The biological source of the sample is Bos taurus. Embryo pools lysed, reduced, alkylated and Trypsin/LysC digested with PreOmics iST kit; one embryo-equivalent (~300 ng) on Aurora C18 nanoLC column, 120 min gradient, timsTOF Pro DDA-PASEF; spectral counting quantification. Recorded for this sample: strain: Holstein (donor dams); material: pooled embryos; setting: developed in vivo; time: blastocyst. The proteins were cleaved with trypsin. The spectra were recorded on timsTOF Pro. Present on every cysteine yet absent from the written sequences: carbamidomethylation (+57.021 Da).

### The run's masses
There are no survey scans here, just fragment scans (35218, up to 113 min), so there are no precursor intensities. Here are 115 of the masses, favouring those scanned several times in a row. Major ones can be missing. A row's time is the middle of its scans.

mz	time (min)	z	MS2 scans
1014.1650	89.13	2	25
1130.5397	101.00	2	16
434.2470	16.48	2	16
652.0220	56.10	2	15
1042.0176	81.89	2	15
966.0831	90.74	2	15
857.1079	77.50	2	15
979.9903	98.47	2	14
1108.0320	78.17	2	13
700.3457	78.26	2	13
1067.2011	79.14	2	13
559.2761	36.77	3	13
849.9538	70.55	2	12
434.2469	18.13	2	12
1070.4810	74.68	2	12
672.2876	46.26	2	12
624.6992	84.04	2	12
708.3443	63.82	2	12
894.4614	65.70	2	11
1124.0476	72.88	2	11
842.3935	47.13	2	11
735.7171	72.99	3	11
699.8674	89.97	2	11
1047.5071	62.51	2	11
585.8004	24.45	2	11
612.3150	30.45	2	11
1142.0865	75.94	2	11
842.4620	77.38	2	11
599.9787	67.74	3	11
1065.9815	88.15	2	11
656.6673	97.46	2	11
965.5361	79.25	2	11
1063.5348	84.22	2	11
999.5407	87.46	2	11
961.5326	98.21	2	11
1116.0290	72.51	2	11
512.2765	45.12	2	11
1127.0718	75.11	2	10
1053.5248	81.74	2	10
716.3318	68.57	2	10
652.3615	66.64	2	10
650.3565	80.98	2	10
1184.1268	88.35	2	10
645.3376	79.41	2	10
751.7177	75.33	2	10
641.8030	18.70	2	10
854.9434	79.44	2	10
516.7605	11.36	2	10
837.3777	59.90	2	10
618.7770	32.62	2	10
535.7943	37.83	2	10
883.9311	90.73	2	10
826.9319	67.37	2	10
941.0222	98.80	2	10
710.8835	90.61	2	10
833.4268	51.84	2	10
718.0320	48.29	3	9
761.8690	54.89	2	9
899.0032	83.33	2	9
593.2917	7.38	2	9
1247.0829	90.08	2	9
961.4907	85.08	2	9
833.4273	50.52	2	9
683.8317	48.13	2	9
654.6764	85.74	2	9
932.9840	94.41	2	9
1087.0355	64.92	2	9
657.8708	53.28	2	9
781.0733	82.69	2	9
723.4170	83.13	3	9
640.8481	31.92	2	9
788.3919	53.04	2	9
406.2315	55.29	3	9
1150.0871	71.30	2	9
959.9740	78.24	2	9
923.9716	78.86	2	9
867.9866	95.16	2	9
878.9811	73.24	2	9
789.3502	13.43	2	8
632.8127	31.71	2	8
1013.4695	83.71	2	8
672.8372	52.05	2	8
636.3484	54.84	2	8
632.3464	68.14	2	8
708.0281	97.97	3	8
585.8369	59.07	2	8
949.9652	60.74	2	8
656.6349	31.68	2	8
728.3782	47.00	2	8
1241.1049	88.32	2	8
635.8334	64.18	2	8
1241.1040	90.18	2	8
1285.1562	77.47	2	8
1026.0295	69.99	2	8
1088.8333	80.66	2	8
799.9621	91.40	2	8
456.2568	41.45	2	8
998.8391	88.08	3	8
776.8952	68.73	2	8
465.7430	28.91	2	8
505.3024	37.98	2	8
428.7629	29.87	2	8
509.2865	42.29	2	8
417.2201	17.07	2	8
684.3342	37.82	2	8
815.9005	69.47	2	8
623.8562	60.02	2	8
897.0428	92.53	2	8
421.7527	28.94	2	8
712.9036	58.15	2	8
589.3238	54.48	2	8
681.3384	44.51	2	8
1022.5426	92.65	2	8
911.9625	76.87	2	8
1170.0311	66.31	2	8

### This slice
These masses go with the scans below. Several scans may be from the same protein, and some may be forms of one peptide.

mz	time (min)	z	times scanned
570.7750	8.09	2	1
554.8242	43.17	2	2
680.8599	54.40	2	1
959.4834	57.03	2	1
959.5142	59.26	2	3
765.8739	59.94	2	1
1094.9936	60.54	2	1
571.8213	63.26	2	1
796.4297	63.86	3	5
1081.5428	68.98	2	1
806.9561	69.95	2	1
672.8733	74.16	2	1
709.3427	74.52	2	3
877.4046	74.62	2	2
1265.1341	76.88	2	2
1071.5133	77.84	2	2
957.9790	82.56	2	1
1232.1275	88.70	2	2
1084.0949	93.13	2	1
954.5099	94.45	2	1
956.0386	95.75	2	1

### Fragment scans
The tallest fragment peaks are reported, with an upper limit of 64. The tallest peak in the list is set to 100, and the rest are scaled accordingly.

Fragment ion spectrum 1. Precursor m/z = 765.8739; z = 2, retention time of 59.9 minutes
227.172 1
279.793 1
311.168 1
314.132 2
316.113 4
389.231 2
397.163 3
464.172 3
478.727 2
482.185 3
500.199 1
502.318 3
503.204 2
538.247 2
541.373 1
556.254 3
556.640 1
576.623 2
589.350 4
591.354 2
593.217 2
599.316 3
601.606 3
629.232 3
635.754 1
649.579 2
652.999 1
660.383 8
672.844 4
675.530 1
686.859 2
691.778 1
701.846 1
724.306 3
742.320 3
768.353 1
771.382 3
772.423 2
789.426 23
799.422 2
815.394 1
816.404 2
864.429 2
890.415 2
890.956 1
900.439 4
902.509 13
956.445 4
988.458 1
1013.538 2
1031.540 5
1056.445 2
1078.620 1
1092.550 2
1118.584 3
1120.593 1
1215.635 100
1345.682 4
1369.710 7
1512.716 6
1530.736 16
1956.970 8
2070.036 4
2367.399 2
Fragment annotation:
1215.635  y11
789.426  y7
1530.736  parent
902.509  y8
660.383  y6
1031.540  y9
672.844  y12^2+
589.350  y5
316.113  b3
629.232  b6
482.185  b5-H2O
556.254  internal PSEIE
1118.584  y10
742.320  b7
724.306  b7-H2O
599.316  y11-H2O^2+
502.318  y4
1013.538  y9-H2O
389.231  y3
314.132  internal EPS
500.199  b5
Suggested sequence: EGEPSEIEASLEIK
Match confidence: 99%
Protein: peptidylprolyl isomerase (FKBP15, A0AAA9TG77)

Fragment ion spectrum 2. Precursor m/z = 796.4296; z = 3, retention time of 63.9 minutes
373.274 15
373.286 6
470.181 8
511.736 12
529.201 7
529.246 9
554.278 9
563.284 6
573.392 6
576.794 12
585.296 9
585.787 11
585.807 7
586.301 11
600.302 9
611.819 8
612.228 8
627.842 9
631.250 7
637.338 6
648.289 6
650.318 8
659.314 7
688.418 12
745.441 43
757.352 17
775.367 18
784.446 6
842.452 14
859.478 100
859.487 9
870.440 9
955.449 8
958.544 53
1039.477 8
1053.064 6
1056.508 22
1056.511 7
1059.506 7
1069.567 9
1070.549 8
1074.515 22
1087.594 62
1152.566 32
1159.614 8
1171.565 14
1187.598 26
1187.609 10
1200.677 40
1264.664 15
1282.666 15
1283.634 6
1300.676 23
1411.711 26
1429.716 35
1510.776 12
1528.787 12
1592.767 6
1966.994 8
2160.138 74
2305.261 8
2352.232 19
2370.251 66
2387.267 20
Fragment annotation:
2160.138  y20
1087.594  y10
958.544  y9
745.441  y7
1200.677  y11
1429.716  b13
1411.711  b13-H2O
1300.676  b12
1074.515  b10
2387.267  parent
775.367  b7
757.352  b7-H2O
1282.666  b12-H2O
842.452  y8-NH3
688.418  y6
1510.776  b14-H2O
1528.787  b14
585.787  b11-NH3^2+
1187.609  b11
529.246  b10-NH3^2+
585.296  b11-H2O^2+
1069.567  y10-H2O
859.487  y8
955.449  b9-H2O
1070.549  y10-NH3
1056.511  b10-H2O
529.201  b5-NH3
1283.634  b12-NH3
373.286  y3
573.392  y5
Suggested sequence: QVGNM[Oxidation]TKPTTIIEVNGDTVIIK
Match confidence: 99%
Protein: Fatty acid-binding protein, heart (FABP3, P10790)

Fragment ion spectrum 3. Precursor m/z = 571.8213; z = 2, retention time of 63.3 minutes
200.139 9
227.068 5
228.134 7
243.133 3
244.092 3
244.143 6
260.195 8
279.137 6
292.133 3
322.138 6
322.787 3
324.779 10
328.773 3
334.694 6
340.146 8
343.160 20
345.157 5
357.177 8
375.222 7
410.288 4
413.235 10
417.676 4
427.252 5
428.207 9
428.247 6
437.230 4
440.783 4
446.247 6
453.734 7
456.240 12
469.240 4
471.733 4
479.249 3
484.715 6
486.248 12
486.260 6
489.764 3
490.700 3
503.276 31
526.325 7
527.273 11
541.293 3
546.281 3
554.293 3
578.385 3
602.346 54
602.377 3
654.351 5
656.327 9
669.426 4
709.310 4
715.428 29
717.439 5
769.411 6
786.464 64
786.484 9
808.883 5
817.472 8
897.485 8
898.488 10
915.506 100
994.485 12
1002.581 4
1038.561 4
Fragment annotation:
915.506  y8
786.464  y7
602.346  y5
503.276  y4
715.428  y6
343.160  internal VQD
456.240  internal IVQD
413.235  internal EAIV
898.488  y8-NH3
200.139  a2
428.207  b4
260.195  y2
357.177  b3
897.485  y8-H2O
340.146  b3-NH3
375.222  y3
228.134  b2
486.260  y4-NH3
427.252  internal LEAI
244.092  internal QD
541.293  b5
243.133  internal LE
Suggested sequence: NLEAIVQDIK
Match confidence: 99%
Protein: Malic enzyme (ME1, B8YB77)

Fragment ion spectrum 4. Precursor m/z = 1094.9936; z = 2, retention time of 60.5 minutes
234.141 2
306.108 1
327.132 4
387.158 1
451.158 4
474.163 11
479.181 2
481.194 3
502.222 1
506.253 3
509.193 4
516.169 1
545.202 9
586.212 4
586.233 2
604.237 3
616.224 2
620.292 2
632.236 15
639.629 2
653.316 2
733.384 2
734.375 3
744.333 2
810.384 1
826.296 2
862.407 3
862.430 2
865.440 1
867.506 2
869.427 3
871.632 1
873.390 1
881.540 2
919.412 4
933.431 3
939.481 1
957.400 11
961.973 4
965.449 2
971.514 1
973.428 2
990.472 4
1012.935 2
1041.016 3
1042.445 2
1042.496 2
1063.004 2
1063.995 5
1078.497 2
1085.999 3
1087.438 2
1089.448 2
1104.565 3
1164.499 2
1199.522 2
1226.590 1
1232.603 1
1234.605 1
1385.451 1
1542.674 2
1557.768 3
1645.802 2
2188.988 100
Fragment annotation:
2188.988  parent
632.236  b5
957.400  b8
474.163  b3
545.202  b4
990.472  y9
327.132  b2
1085.999  parent-H2O^2+
506.253  y5
604.237  a5
1557.768  y14
862.430  y8
620.292  y6
1063.004  parent-CH4SO^2+
826.296  b7-H2O
733.384  y7
1199.522  b10
234.141  y2
1232.603  y11
387.158  internal NASN
306.108  internal M[Oxidation]AS
Suggested sequence: YYM[Oxidation]ASPDLEIQEINASNSK
Match confidence: 99%
Protein: Protein-serine/threonine kinase (PDK2, Q29RH8)

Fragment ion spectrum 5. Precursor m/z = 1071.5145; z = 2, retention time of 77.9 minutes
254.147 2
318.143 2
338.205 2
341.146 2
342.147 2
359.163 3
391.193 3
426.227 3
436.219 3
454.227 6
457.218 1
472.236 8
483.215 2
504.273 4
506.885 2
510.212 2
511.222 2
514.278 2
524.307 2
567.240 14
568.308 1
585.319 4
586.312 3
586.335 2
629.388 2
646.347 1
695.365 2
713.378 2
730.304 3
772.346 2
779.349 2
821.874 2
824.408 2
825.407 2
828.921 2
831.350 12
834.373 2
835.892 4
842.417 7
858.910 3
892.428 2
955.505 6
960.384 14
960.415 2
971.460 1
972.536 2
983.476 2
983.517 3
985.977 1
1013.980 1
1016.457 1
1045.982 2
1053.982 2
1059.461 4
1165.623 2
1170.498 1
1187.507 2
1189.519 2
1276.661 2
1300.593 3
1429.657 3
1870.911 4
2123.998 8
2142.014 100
Fragment annotation:
2142.014  parent
567.240  y5
960.384  y8
831.350  y7
472.236  b5
842.417  b8
955.505  b9
454.227  b5-H2O
835.892  y14^2+
1870.911  y16
585.319  b6
1059.461  y9
1429.657  y12
730.304  y6
1300.593  y11
825.407  b8-NH3
510.212  y4
713.378  b7
1187.507  y10
695.365  b7-H2O
1165.623  b11-NH3
892.428  y15^2+
779.349  y13^2+
824.408  b8-H2O
341.146  b4-H2O
971.460  y17^2+
1170.498  y10-NH3
Suggested sequence: EAASILQELQVETYGSM[Oxidation]EK
Match confidence: 99%
Protein: 26S proteasome non-ATPase regulatory subunit 12 (PSMD12, Q2KJ25)

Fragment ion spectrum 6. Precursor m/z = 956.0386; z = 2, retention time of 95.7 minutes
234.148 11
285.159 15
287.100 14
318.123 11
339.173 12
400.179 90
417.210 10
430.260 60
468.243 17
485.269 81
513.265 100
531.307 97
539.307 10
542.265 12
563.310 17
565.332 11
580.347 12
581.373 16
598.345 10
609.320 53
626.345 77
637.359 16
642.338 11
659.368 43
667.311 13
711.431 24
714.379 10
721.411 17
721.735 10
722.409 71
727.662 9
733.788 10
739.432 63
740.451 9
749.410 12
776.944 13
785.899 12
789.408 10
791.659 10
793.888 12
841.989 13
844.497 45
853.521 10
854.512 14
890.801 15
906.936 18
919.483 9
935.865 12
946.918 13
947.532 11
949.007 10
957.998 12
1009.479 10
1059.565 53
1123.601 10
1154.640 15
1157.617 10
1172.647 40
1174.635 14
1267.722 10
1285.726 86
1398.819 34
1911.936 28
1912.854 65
Fragment annotation:
513.265  b5
531.307  y5
400.179  b4
1285.726  y12
485.269  a5
626.345  b6
722.409  b7-NH3
739.432  b7
430.260  y4
609.320  b6-NH3
1059.565  y10
659.368  y6
1172.647  y11
1398.819  y13
721.411  b7-H2O
1154.640  y11-H2O
841.989  y16^2+
642.338  y6-NH3
947.532  parent-NH3^2+
234.148  y2
1267.722  y12-H2O
Suggested sequence: DLNGILLLDTALQTPVSK
Match confidence: 99%
Protein: Dual E2 ubiquitin-conjugating enzyme/E3 ubiquitin-protein ligase BIRC6 (BIRC6, E1BE13)

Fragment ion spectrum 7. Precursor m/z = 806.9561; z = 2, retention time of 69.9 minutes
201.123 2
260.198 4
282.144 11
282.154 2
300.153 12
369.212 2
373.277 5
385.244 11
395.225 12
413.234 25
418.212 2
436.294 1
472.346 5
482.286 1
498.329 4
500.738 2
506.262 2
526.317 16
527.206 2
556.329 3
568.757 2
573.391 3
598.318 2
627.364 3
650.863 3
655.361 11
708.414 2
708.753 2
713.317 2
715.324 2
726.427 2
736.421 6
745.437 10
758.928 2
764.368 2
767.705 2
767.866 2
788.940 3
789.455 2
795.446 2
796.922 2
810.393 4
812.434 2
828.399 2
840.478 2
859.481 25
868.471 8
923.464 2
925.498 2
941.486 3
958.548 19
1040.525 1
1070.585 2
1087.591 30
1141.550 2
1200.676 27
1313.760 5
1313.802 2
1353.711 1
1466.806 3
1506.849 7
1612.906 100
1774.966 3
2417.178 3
Against scan 2, the neutral mass is about 774.37 Da lighter. The peaks in common include that scan's y3, y5, y7, y8, y9, y10 and y11. Moved by the same mass: scan 2's b10 to 300.153 (b3 here), b11 to 413.234 (b4 here), b12 to 526.317 (b5 here), b13 to 655.361 (b6 here).
Fragment annotation:
1612.906  parent
1087.591  y10
1200.676  y11
859.481  y8
413.234  b4
958.548  y9
526.317  b5
395.225  b4-H2O
300.153  b3
385.244  a4
655.361  b6
282.144  b3-H2O
745.437  y7
868.471  b8
736.421  b7-H2O
373.277  y3
1313.760  y12
472.346  y4
260.198  y2
573.391  y5
627.364  a6
1466.806  b14
840.478  a8
925.498  b9
1141.550  b11
201.123  internal TV
1353.711  b13
1040.525  b10
Suggested sequence: PTTIIEVNGDTVIIK
Match confidence: 99%
Protein: Fatty acid-binding protein, heart (FABP3, P10790)

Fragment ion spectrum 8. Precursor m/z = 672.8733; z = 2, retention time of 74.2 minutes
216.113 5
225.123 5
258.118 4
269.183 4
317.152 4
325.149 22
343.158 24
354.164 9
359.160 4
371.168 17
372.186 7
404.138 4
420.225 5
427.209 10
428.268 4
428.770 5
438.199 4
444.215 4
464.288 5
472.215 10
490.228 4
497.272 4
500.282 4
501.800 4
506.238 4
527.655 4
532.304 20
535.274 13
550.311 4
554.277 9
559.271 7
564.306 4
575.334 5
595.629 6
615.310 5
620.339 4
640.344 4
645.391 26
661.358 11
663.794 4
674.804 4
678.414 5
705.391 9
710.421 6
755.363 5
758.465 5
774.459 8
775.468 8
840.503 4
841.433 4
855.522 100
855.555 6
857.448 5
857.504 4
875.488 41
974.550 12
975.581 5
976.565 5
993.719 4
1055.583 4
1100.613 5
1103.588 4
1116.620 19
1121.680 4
Fragment annotation:
855.522  y8
645.391  y6
343.158  b3
325.149  b3-H2O
532.304  y5
1116.620  y10
472.215  b4-H2O
758.465  y7
550.311  y10-NH3^2+
490.228  b4
428.268  y8^2+
501.800  y9^2+
Suggested sequence: EVNFPILSANIK
Match confidence: 99%
Protein: 5'-nucleotidase (NT5E, Q05927)

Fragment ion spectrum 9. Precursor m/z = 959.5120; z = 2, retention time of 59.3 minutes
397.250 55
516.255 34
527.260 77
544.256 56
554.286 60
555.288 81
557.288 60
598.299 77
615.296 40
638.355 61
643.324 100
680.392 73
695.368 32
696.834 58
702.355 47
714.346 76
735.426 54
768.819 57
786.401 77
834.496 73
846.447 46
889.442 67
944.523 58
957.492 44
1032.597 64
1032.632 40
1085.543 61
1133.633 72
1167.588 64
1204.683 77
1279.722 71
Fragment annotation:
643.324  b6
1204.683  y11
1133.633  y10
1032.597  y9
1167.588  b12-NH3
638.355  y12^2+
1085.543  b11
554.286  b5-H2O
944.523  y8-NH3
397.250  y3
957.492  b10
Suggested sequence: VTEELAAATAQVSHLHLK
Match confidence: 90%
Protein: peptidylprolyl isomerase (FKBP15, A0AAA9TG77)

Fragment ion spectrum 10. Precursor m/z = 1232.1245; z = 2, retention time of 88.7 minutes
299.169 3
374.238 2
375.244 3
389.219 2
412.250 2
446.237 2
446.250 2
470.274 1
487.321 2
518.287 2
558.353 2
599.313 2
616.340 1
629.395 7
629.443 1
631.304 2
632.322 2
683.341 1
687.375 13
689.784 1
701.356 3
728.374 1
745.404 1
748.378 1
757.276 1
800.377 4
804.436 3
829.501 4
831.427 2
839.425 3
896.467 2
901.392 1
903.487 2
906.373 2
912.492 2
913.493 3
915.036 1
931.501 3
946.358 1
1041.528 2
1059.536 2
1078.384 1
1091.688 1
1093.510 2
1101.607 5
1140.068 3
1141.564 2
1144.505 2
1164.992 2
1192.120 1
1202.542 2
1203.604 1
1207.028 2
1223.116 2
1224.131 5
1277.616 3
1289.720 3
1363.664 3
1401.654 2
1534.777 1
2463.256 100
Fragment annotation:
2463.256  parent
687.375  b6
629.395  y6
1101.607  y11
829.501  y8
1140.068  y22^2+
299.169  b3
1289.720  y13
487.321  y4
831.427  b8
446.237  internal LFQG
912.492  b9-H2O
412.250  b4
1041.528  b10-H2O
374.238  y3
558.353  y5
1401.654  b14-H2O
1059.536  b10
1223.116  parent-H2O^2+
Suggested sequence: ALNLFQGSVEDTSGSQSLAALLNK
Match confidence: 99%
Protein: DNA mismatch repair protein Msh2 (MSH2, Q3MHE4)

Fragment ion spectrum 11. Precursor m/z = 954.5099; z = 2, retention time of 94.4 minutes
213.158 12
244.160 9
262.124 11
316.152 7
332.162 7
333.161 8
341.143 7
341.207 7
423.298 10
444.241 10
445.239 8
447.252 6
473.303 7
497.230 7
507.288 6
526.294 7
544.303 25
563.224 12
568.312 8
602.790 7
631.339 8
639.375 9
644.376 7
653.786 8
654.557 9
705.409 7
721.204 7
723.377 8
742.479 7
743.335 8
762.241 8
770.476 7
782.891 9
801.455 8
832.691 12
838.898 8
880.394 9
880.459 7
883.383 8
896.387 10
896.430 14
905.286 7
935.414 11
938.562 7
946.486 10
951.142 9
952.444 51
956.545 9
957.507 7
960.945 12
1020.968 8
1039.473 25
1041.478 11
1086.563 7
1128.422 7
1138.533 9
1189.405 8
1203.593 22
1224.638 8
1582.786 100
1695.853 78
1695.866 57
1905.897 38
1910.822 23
Fragment annotation:
1582.786  y15
1695.866  y16
952.444  y9
1039.473  y10
213.158  b2
935.414  y9-NH3
423.298  b4
639.375  b6-H2O
782.891  y15-H2O^2+
1138.533  y11
445.239  internal LPSF
723.377  y6
631.339  internal PSFLVS
1224.638  b13-H2O
770.476  b7
742.479  a7
938.562  b9-H2O
Suggested sequence: VILPSFLVSGGDGFQMIK
Match confidence: 90%
Protein: 5'-nucleotidase (NT5E, Q05927)

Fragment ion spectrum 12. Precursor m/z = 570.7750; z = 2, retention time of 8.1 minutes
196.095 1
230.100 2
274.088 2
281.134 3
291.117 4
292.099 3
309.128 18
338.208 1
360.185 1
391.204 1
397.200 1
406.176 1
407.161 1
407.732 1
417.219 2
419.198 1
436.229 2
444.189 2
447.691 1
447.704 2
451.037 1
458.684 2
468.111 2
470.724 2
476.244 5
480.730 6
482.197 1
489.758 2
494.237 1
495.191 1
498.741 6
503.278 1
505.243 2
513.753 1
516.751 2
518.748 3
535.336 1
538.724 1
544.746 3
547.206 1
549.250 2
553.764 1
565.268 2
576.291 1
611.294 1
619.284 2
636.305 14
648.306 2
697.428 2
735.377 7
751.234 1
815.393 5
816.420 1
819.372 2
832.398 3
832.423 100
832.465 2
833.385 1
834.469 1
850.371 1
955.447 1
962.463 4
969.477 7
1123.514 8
Fragment annotation:
832.423  y7
309.128  b3
636.305  y5
969.477  y8
735.377  y6
815.393  y7-NH3
476.244  y8-H2O^2+
291.117  b3-H2O
281.134  a3
292.099  b3-NH3
436.229  y3
505.243  b5
565.268  y4
619.284  y5-NH3
819.372  b8
406.176  b4
513.753  y9^2+
419.198  y3-NH3
391.204  internal GHPV
576.291  b6
Suggested sequence: NGHPVAENFR
Match confidence: 99%
Protein: Prostaglandin reductase 2 (PTGR2, Q32L99)

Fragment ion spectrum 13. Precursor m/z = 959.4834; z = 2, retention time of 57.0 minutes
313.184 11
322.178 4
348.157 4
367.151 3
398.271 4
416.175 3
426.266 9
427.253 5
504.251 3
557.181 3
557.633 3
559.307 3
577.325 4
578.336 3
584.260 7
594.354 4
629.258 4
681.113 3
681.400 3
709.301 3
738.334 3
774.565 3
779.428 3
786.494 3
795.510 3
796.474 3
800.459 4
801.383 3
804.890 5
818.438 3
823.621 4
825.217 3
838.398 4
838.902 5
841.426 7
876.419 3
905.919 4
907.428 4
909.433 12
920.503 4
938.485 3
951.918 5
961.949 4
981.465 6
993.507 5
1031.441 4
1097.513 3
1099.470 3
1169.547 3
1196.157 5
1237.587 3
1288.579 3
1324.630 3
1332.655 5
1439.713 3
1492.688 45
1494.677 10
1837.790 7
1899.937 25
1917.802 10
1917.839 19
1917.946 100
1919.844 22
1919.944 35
Fragment annotation:
1917.946  parent
1492.688  y14
909.433  y8
313.184  b3
426.266  b4
584.260  internal PASEQA
838.902  y16^2+
577.325  b6-NH3
398.271  a4
594.354  b6
838.398  y7
416.175  internal ASEQ
738.334  y14-NH3^2+
938.485  b9
1237.587  y11
Suggested sequence: QLALPASEQAATQESAFR
Match confidence: 90%
Protein: Ribosome biogenesis protein NOP53 (NOP53, F6QFI8)

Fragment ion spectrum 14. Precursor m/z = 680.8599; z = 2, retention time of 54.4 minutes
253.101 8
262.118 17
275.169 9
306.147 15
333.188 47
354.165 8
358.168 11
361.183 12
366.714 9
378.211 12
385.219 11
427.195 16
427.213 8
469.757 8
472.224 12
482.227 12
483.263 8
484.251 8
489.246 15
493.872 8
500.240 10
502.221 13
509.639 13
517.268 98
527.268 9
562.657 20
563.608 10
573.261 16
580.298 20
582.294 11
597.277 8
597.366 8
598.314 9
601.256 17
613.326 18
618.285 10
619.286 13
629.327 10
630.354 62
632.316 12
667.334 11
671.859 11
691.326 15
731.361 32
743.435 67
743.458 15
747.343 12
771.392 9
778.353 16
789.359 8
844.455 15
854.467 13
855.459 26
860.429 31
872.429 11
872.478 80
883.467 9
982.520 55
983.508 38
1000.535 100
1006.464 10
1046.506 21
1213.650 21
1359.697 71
Fragment annotation:
1000.535  y8
517.268  y4
872.478  y7
743.435  y6
630.354  y5
982.520  y8-H2O
333.188  a4
983.508  y8-NH3
731.361  b7
855.459  y7-NH3
1213.650  y11
613.326  y5-NH3
262.118  b3
601.256  b6-NH3
844.455  b8
489.246  b5
854.467  y7-H2O
361.183  b4
671.859  parent-H2O^2+
385.219  y3-H2O
618.285  b6
500.240  y4-NH3
275.169  y2
598.314  y11-H2O^2+
484.251  internal LNQQ
Suggested sequence: FGGVQELLNQQK
Match confidence: 99%
Protein: ADP-ribose glycohydrolase OARD1 (OARD1, Q1LZ74)

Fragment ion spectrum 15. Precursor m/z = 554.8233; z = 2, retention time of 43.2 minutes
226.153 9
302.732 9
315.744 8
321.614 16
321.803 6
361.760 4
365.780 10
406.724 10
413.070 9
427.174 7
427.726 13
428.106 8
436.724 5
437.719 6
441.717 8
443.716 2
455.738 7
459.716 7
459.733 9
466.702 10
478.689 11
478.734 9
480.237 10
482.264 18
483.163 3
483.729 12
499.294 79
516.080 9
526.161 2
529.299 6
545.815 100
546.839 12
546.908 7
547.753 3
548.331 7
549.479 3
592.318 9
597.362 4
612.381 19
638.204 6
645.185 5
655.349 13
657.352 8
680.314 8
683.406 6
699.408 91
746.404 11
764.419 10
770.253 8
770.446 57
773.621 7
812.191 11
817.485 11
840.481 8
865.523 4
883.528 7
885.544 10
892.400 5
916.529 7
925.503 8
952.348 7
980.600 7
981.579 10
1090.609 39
Fragment annotation:
545.815  parent-H2O^2+
699.408  y7
499.294  y5
770.446  y8
612.381  y6
482.264  y5-NH3
480.237  b5-NH3
764.419  b8
883.528  y9
865.523  y9-H2O
Suggested sequence: QPIASLPGVAR
Match confidence: 99%
Protein: Delta-aminolevulinic acid dehydratase (ALAD, Q58DK5)

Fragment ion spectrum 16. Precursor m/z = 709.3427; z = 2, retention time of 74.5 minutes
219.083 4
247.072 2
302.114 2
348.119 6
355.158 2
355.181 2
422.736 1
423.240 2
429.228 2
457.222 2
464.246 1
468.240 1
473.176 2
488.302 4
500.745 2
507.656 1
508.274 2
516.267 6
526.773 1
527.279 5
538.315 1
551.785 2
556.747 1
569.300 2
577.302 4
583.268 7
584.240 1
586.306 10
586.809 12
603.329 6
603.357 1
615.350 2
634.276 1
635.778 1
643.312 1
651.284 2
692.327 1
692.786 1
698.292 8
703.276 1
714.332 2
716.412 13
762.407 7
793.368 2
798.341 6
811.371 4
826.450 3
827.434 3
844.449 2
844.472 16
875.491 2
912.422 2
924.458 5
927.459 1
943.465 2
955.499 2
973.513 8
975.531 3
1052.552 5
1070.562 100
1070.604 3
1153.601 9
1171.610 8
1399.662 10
Fragment annotation:
1070.562  y9
844.472  y7
716.412  y6
586.809  y10^2+ 13C
586.306  y10^2+
1153.601  y10-H2O
973.513  y8
698.292  internal PEQLDD
1171.610  y10
583.268  internal PEQLD
603.329  y5
348.119  b3
1052.552  y9-H2O
577.302  y10-H2O^2+
488.302  y4
826.450  y7-H2O
827.434  y7-NH3
355.158  internal PEQ
955.499  y8-H2O
247.072  b2
457.222  internal LDDI
526.773  y9-H2O^2+
422.736  y7^2+
468.240  internal PEQL
643.312  y11-NH3^2+
Suggested sequence: DMTPEQLDDILK
Match confidence: 99%
Protein: Sodium/potassium-transporting ATPase subunit alpha-1 (ATP1A1, Q08DA1)

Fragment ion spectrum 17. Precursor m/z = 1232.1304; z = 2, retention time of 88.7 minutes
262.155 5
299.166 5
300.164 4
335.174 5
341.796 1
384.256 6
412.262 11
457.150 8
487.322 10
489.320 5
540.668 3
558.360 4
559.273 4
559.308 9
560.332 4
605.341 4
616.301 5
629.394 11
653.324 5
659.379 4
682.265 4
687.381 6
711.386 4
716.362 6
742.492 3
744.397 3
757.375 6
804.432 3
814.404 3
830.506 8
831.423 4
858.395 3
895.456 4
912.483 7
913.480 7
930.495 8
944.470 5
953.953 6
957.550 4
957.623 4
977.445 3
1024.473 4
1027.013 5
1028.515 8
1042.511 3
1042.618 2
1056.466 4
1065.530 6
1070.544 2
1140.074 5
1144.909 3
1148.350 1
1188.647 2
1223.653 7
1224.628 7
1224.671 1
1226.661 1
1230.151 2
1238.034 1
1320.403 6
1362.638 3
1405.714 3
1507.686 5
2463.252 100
Same precursor as scan 10 and at about the same time. The peaks in common include that scan's b3, b6, b8, y4, y5, y6 and y22^2+.
Fragment annotation:
2463.252  parent
629.394  y6
412.262  b4
487.322  y4
930.495  b9
913.480  b9-NH3
912.483  b9-H2O
687.381  b6
384.256  a4
944.470  y19-NH3^2+
1140.074  y22^2+
299.166  b3
558.360  y5
957.550  y9
831.423  b8
659.379  a6
742.492  y7
814.404  b8-NH3
1042.511  b10-NH3
744.397  b7
1362.638  b13
1188.647  y12
Suggested sequence: ALNLFQGSVEDTSGSQSLAALLNK
Match confidence: 99%
Protein: DNA mismatch repair protein Msh2 (MSH2, Q3MHE4)

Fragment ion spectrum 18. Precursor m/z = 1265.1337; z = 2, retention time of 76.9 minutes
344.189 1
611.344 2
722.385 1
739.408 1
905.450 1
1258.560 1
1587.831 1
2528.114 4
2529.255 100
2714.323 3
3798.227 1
Fragment annotation:
611.344  b6
344.189  y3-H2O
739.408  b7
722.385  b7-NH3
Suggested sequence: GQLAQLQAELSEVQETSQQVQSK
Match confidence: 60%
Protein: peptidylprolyl isomerase (FKBP15, A0AAA9TG77), if the peptide is right

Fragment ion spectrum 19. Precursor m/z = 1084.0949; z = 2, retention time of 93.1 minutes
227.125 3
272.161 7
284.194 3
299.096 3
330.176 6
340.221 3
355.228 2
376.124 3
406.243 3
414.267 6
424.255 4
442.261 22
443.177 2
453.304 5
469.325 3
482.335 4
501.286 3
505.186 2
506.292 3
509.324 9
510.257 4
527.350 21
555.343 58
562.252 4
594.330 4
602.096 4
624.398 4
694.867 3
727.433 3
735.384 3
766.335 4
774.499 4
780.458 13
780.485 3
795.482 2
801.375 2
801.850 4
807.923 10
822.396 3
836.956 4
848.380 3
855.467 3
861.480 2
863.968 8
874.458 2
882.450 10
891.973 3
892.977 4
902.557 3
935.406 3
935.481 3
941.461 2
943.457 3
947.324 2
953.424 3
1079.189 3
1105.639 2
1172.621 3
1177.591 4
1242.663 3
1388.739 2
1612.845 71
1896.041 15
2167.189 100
Fragment annotation:
2167.189  parent
1612.845  y14
555.343  b6
442.261  b5
527.350  a6
1896.041  y17
780.458  b8
272.161  b3
414.267  a5
1177.591  y10
424.255  b5-H2O
891.973  y16^2+
506.292  y4
284.194  internal ILG
822.396  y7
935.481  y8
Suggested sequence: SAILGLPQPLLELNDSPVYK
Match confidence: 90%
Protein: Exportin-5 (XPO5, A0A3Q1ME79)

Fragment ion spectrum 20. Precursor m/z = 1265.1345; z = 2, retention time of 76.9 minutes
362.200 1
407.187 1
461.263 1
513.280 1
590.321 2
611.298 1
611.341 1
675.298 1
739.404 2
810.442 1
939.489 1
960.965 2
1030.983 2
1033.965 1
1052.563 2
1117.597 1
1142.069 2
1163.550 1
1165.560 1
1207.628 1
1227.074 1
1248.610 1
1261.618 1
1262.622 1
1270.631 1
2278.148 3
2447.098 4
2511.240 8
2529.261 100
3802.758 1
Fragment annotation:
2529.261  parent
2278.148  b21-H2O
739.404  b7
1052.563  b10
939.489  b9
810.442  b8
461.263  y4
1261.618  y11
1262.622  y11 13C
611.341  b6
362.200  y3
Suggested sequence: GQLAQLQAELSEVQETSQQVQSK
Match confidence: 90%
Protein: peptidylprolyl isomerase (FKBP15, A0AAA9TG77)

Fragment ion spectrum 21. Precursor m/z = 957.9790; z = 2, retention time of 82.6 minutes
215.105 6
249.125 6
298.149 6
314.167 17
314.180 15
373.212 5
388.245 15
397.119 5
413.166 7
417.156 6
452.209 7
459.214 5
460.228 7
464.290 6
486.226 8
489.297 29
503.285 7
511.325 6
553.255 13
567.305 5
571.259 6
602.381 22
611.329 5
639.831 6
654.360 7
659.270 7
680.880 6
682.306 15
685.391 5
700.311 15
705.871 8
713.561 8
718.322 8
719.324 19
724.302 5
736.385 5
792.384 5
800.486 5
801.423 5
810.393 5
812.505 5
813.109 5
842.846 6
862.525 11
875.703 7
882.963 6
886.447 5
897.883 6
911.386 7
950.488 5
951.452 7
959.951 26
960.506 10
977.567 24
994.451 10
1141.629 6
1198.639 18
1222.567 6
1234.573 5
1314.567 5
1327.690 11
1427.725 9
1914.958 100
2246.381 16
Fragment annotation:
1914.958  parent
489.297  y4
977.567  y8
602.381  y5
314.167  b3
388.245  y3
700.311  b7-H2O
862.525  y7
1427.725  y12
705.871  y12-NH3^2+
718.322  b7
215.105  b2
571.259  b6-H2O
792.384  y14-H2O^2+
Suggested sequence: VDVSSTEGYDLFITQLK
Match confidence: 99%
Protein: Dual E2 ubiquitin-conjugating enzyme/E3 ubiquitin-protein ligase BIRC6 (BIRC6, E1BE13)

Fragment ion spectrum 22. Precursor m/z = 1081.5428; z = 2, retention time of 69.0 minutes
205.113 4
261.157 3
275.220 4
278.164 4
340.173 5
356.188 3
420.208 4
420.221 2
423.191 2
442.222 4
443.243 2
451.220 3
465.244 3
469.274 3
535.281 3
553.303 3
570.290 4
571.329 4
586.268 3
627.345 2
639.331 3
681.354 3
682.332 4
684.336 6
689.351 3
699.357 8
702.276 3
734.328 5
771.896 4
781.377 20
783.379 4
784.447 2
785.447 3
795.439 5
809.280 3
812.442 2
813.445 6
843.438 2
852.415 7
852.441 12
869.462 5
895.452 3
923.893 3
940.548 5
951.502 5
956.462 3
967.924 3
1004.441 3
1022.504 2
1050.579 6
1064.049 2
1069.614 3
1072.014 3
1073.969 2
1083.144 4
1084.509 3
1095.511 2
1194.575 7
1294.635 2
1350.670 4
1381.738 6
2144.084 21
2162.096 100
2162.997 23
Fragment annotation:
2162.096  parent
781.377  y7
852.441  b8-NH3
699.357  b6
852.415  y8
1194.575  y11
684.336  y6
1381.738  b13
1050.579  b10-NH3
795.439  b7-NH3
869.462  b8
951.502  b9-NH3
682.332  b6-NH3
1350.670  y13
553.303  b5-NH3
895.452  y17-NH3^2+
356.188  b3
681.354  b6-H2O
812.442  b7
420.221  y4
1095.511  y10
Suggested sequence: QQVTLEIGVVNEAPYTGTSR
Match confidence: 90%
Protein: Desmocollin-2 (DSC2, P33545)

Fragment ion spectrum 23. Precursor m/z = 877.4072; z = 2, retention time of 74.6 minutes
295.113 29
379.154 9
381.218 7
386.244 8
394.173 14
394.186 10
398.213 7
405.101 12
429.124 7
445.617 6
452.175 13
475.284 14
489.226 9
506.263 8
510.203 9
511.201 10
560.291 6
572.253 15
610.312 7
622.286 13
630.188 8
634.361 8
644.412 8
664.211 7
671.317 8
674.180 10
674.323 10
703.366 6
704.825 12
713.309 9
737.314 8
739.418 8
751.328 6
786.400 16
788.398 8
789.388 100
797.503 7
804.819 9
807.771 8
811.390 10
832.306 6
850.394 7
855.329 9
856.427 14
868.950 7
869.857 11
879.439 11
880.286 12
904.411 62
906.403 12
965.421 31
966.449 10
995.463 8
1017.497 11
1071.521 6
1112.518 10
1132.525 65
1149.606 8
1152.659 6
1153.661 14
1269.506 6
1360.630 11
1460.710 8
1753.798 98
Fragment annotation:
789.388  y7
1753.798  parent
1132.525  y10
904.411  y8
965.421  b8
295.113  b2
786.400  b7-CH4SO
475.284  y4
394.173  b3
622.286  b5
1017.497  y9
1360.630  y12
674.323  y6-H2O
737.314  b6
850.394  b7
Suggested sequence: FM[Oxidation]VDIDLDPGCTLNK
Match confidence: 99%
Protein: Threonine--tRNA ligase 1, cytoplasmic (TARS1, Q3ZBV8)

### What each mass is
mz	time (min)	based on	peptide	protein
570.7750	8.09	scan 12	NGHPVAENFR	PTGR2
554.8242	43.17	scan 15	QPIASLPGVAR	ALAD
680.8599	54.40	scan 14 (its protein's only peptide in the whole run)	FGGVQELLNQQK	OARD1 (rests on one peptide)
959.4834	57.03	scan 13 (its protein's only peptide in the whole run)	QLALPASEQAATQESAFR	NOP53 (rests on one peptide)
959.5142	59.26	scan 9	VTEELAAATAQVSHLHLK	FKBP15
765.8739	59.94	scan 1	EGEPSEIEASLEIK	FKBP15
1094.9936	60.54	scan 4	YYM[Oxidation]ASPDLEIQEINASNSK	PDK2
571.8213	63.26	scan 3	NLEAIVQDIK	ME1
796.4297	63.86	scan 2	QVGNM[Oxidation]TKPTTIIEVNGDTVIIK	FABP3
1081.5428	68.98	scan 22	QQVTLEIGVVNEAPYTGTSR	DSC2
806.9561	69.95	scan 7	PTTIIEVNGDTVIIK	FABP3
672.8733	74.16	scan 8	EVNFPILSANIK	NT5E
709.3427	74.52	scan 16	DMTPEQLDDILK	ATP1A1
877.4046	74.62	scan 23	FM[Oxidation]VDIDLDPGCTLNK	TARS1
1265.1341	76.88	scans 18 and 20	GQLAQLQAELSEVQETSQQVQSK	FKBP15
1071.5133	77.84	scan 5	EAASILQELQVETYGSM[Oxidation]EK	PSMD12
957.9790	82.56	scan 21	VDVSSTEGYDLFITQLK	BIRC6
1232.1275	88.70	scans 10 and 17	ALNLFQGSVEDTSGSQSLAALLNK	MSH2
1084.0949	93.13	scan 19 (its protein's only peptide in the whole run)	SAILGLPQPLLELNDSPVYK	XPO5 (rests on one peptide)
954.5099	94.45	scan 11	VILPSFLVSGGDGFQMIK	NT5E
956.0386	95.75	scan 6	DLNGILLLDTALQTPVSK	BIRC6

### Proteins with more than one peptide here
- Scans 1, 9 and 20: 3 peptides of peptidylprolyl isomerase (FKBP15, A0AAA9TG77). These scans cover residues 641-658, 685-707 and 1000-1013 of its 1193 residues. Scan 18 may belong here too.
- Scans 2 and 7: 2 peptides of Fatty acid-binding protein, heart (FABP3, P10790). These scans cover residues 32-53 of its 133 residues.
- Scans 6 and 21: 2 peptides of Dual E2 ubiquitin-conjugating enzyme/E3 ubiquitin-protein ligase BIRC6 (BIRC6, E1BE13). These scans cover residues 139-156 and 181-197 of its 4888 residues.
- Scans 8 and 11: 2 peptides of 5'-nucleotidase (NT5E, Q05927). These scans cover residues 134-145 and 495-512 of its 574 residues.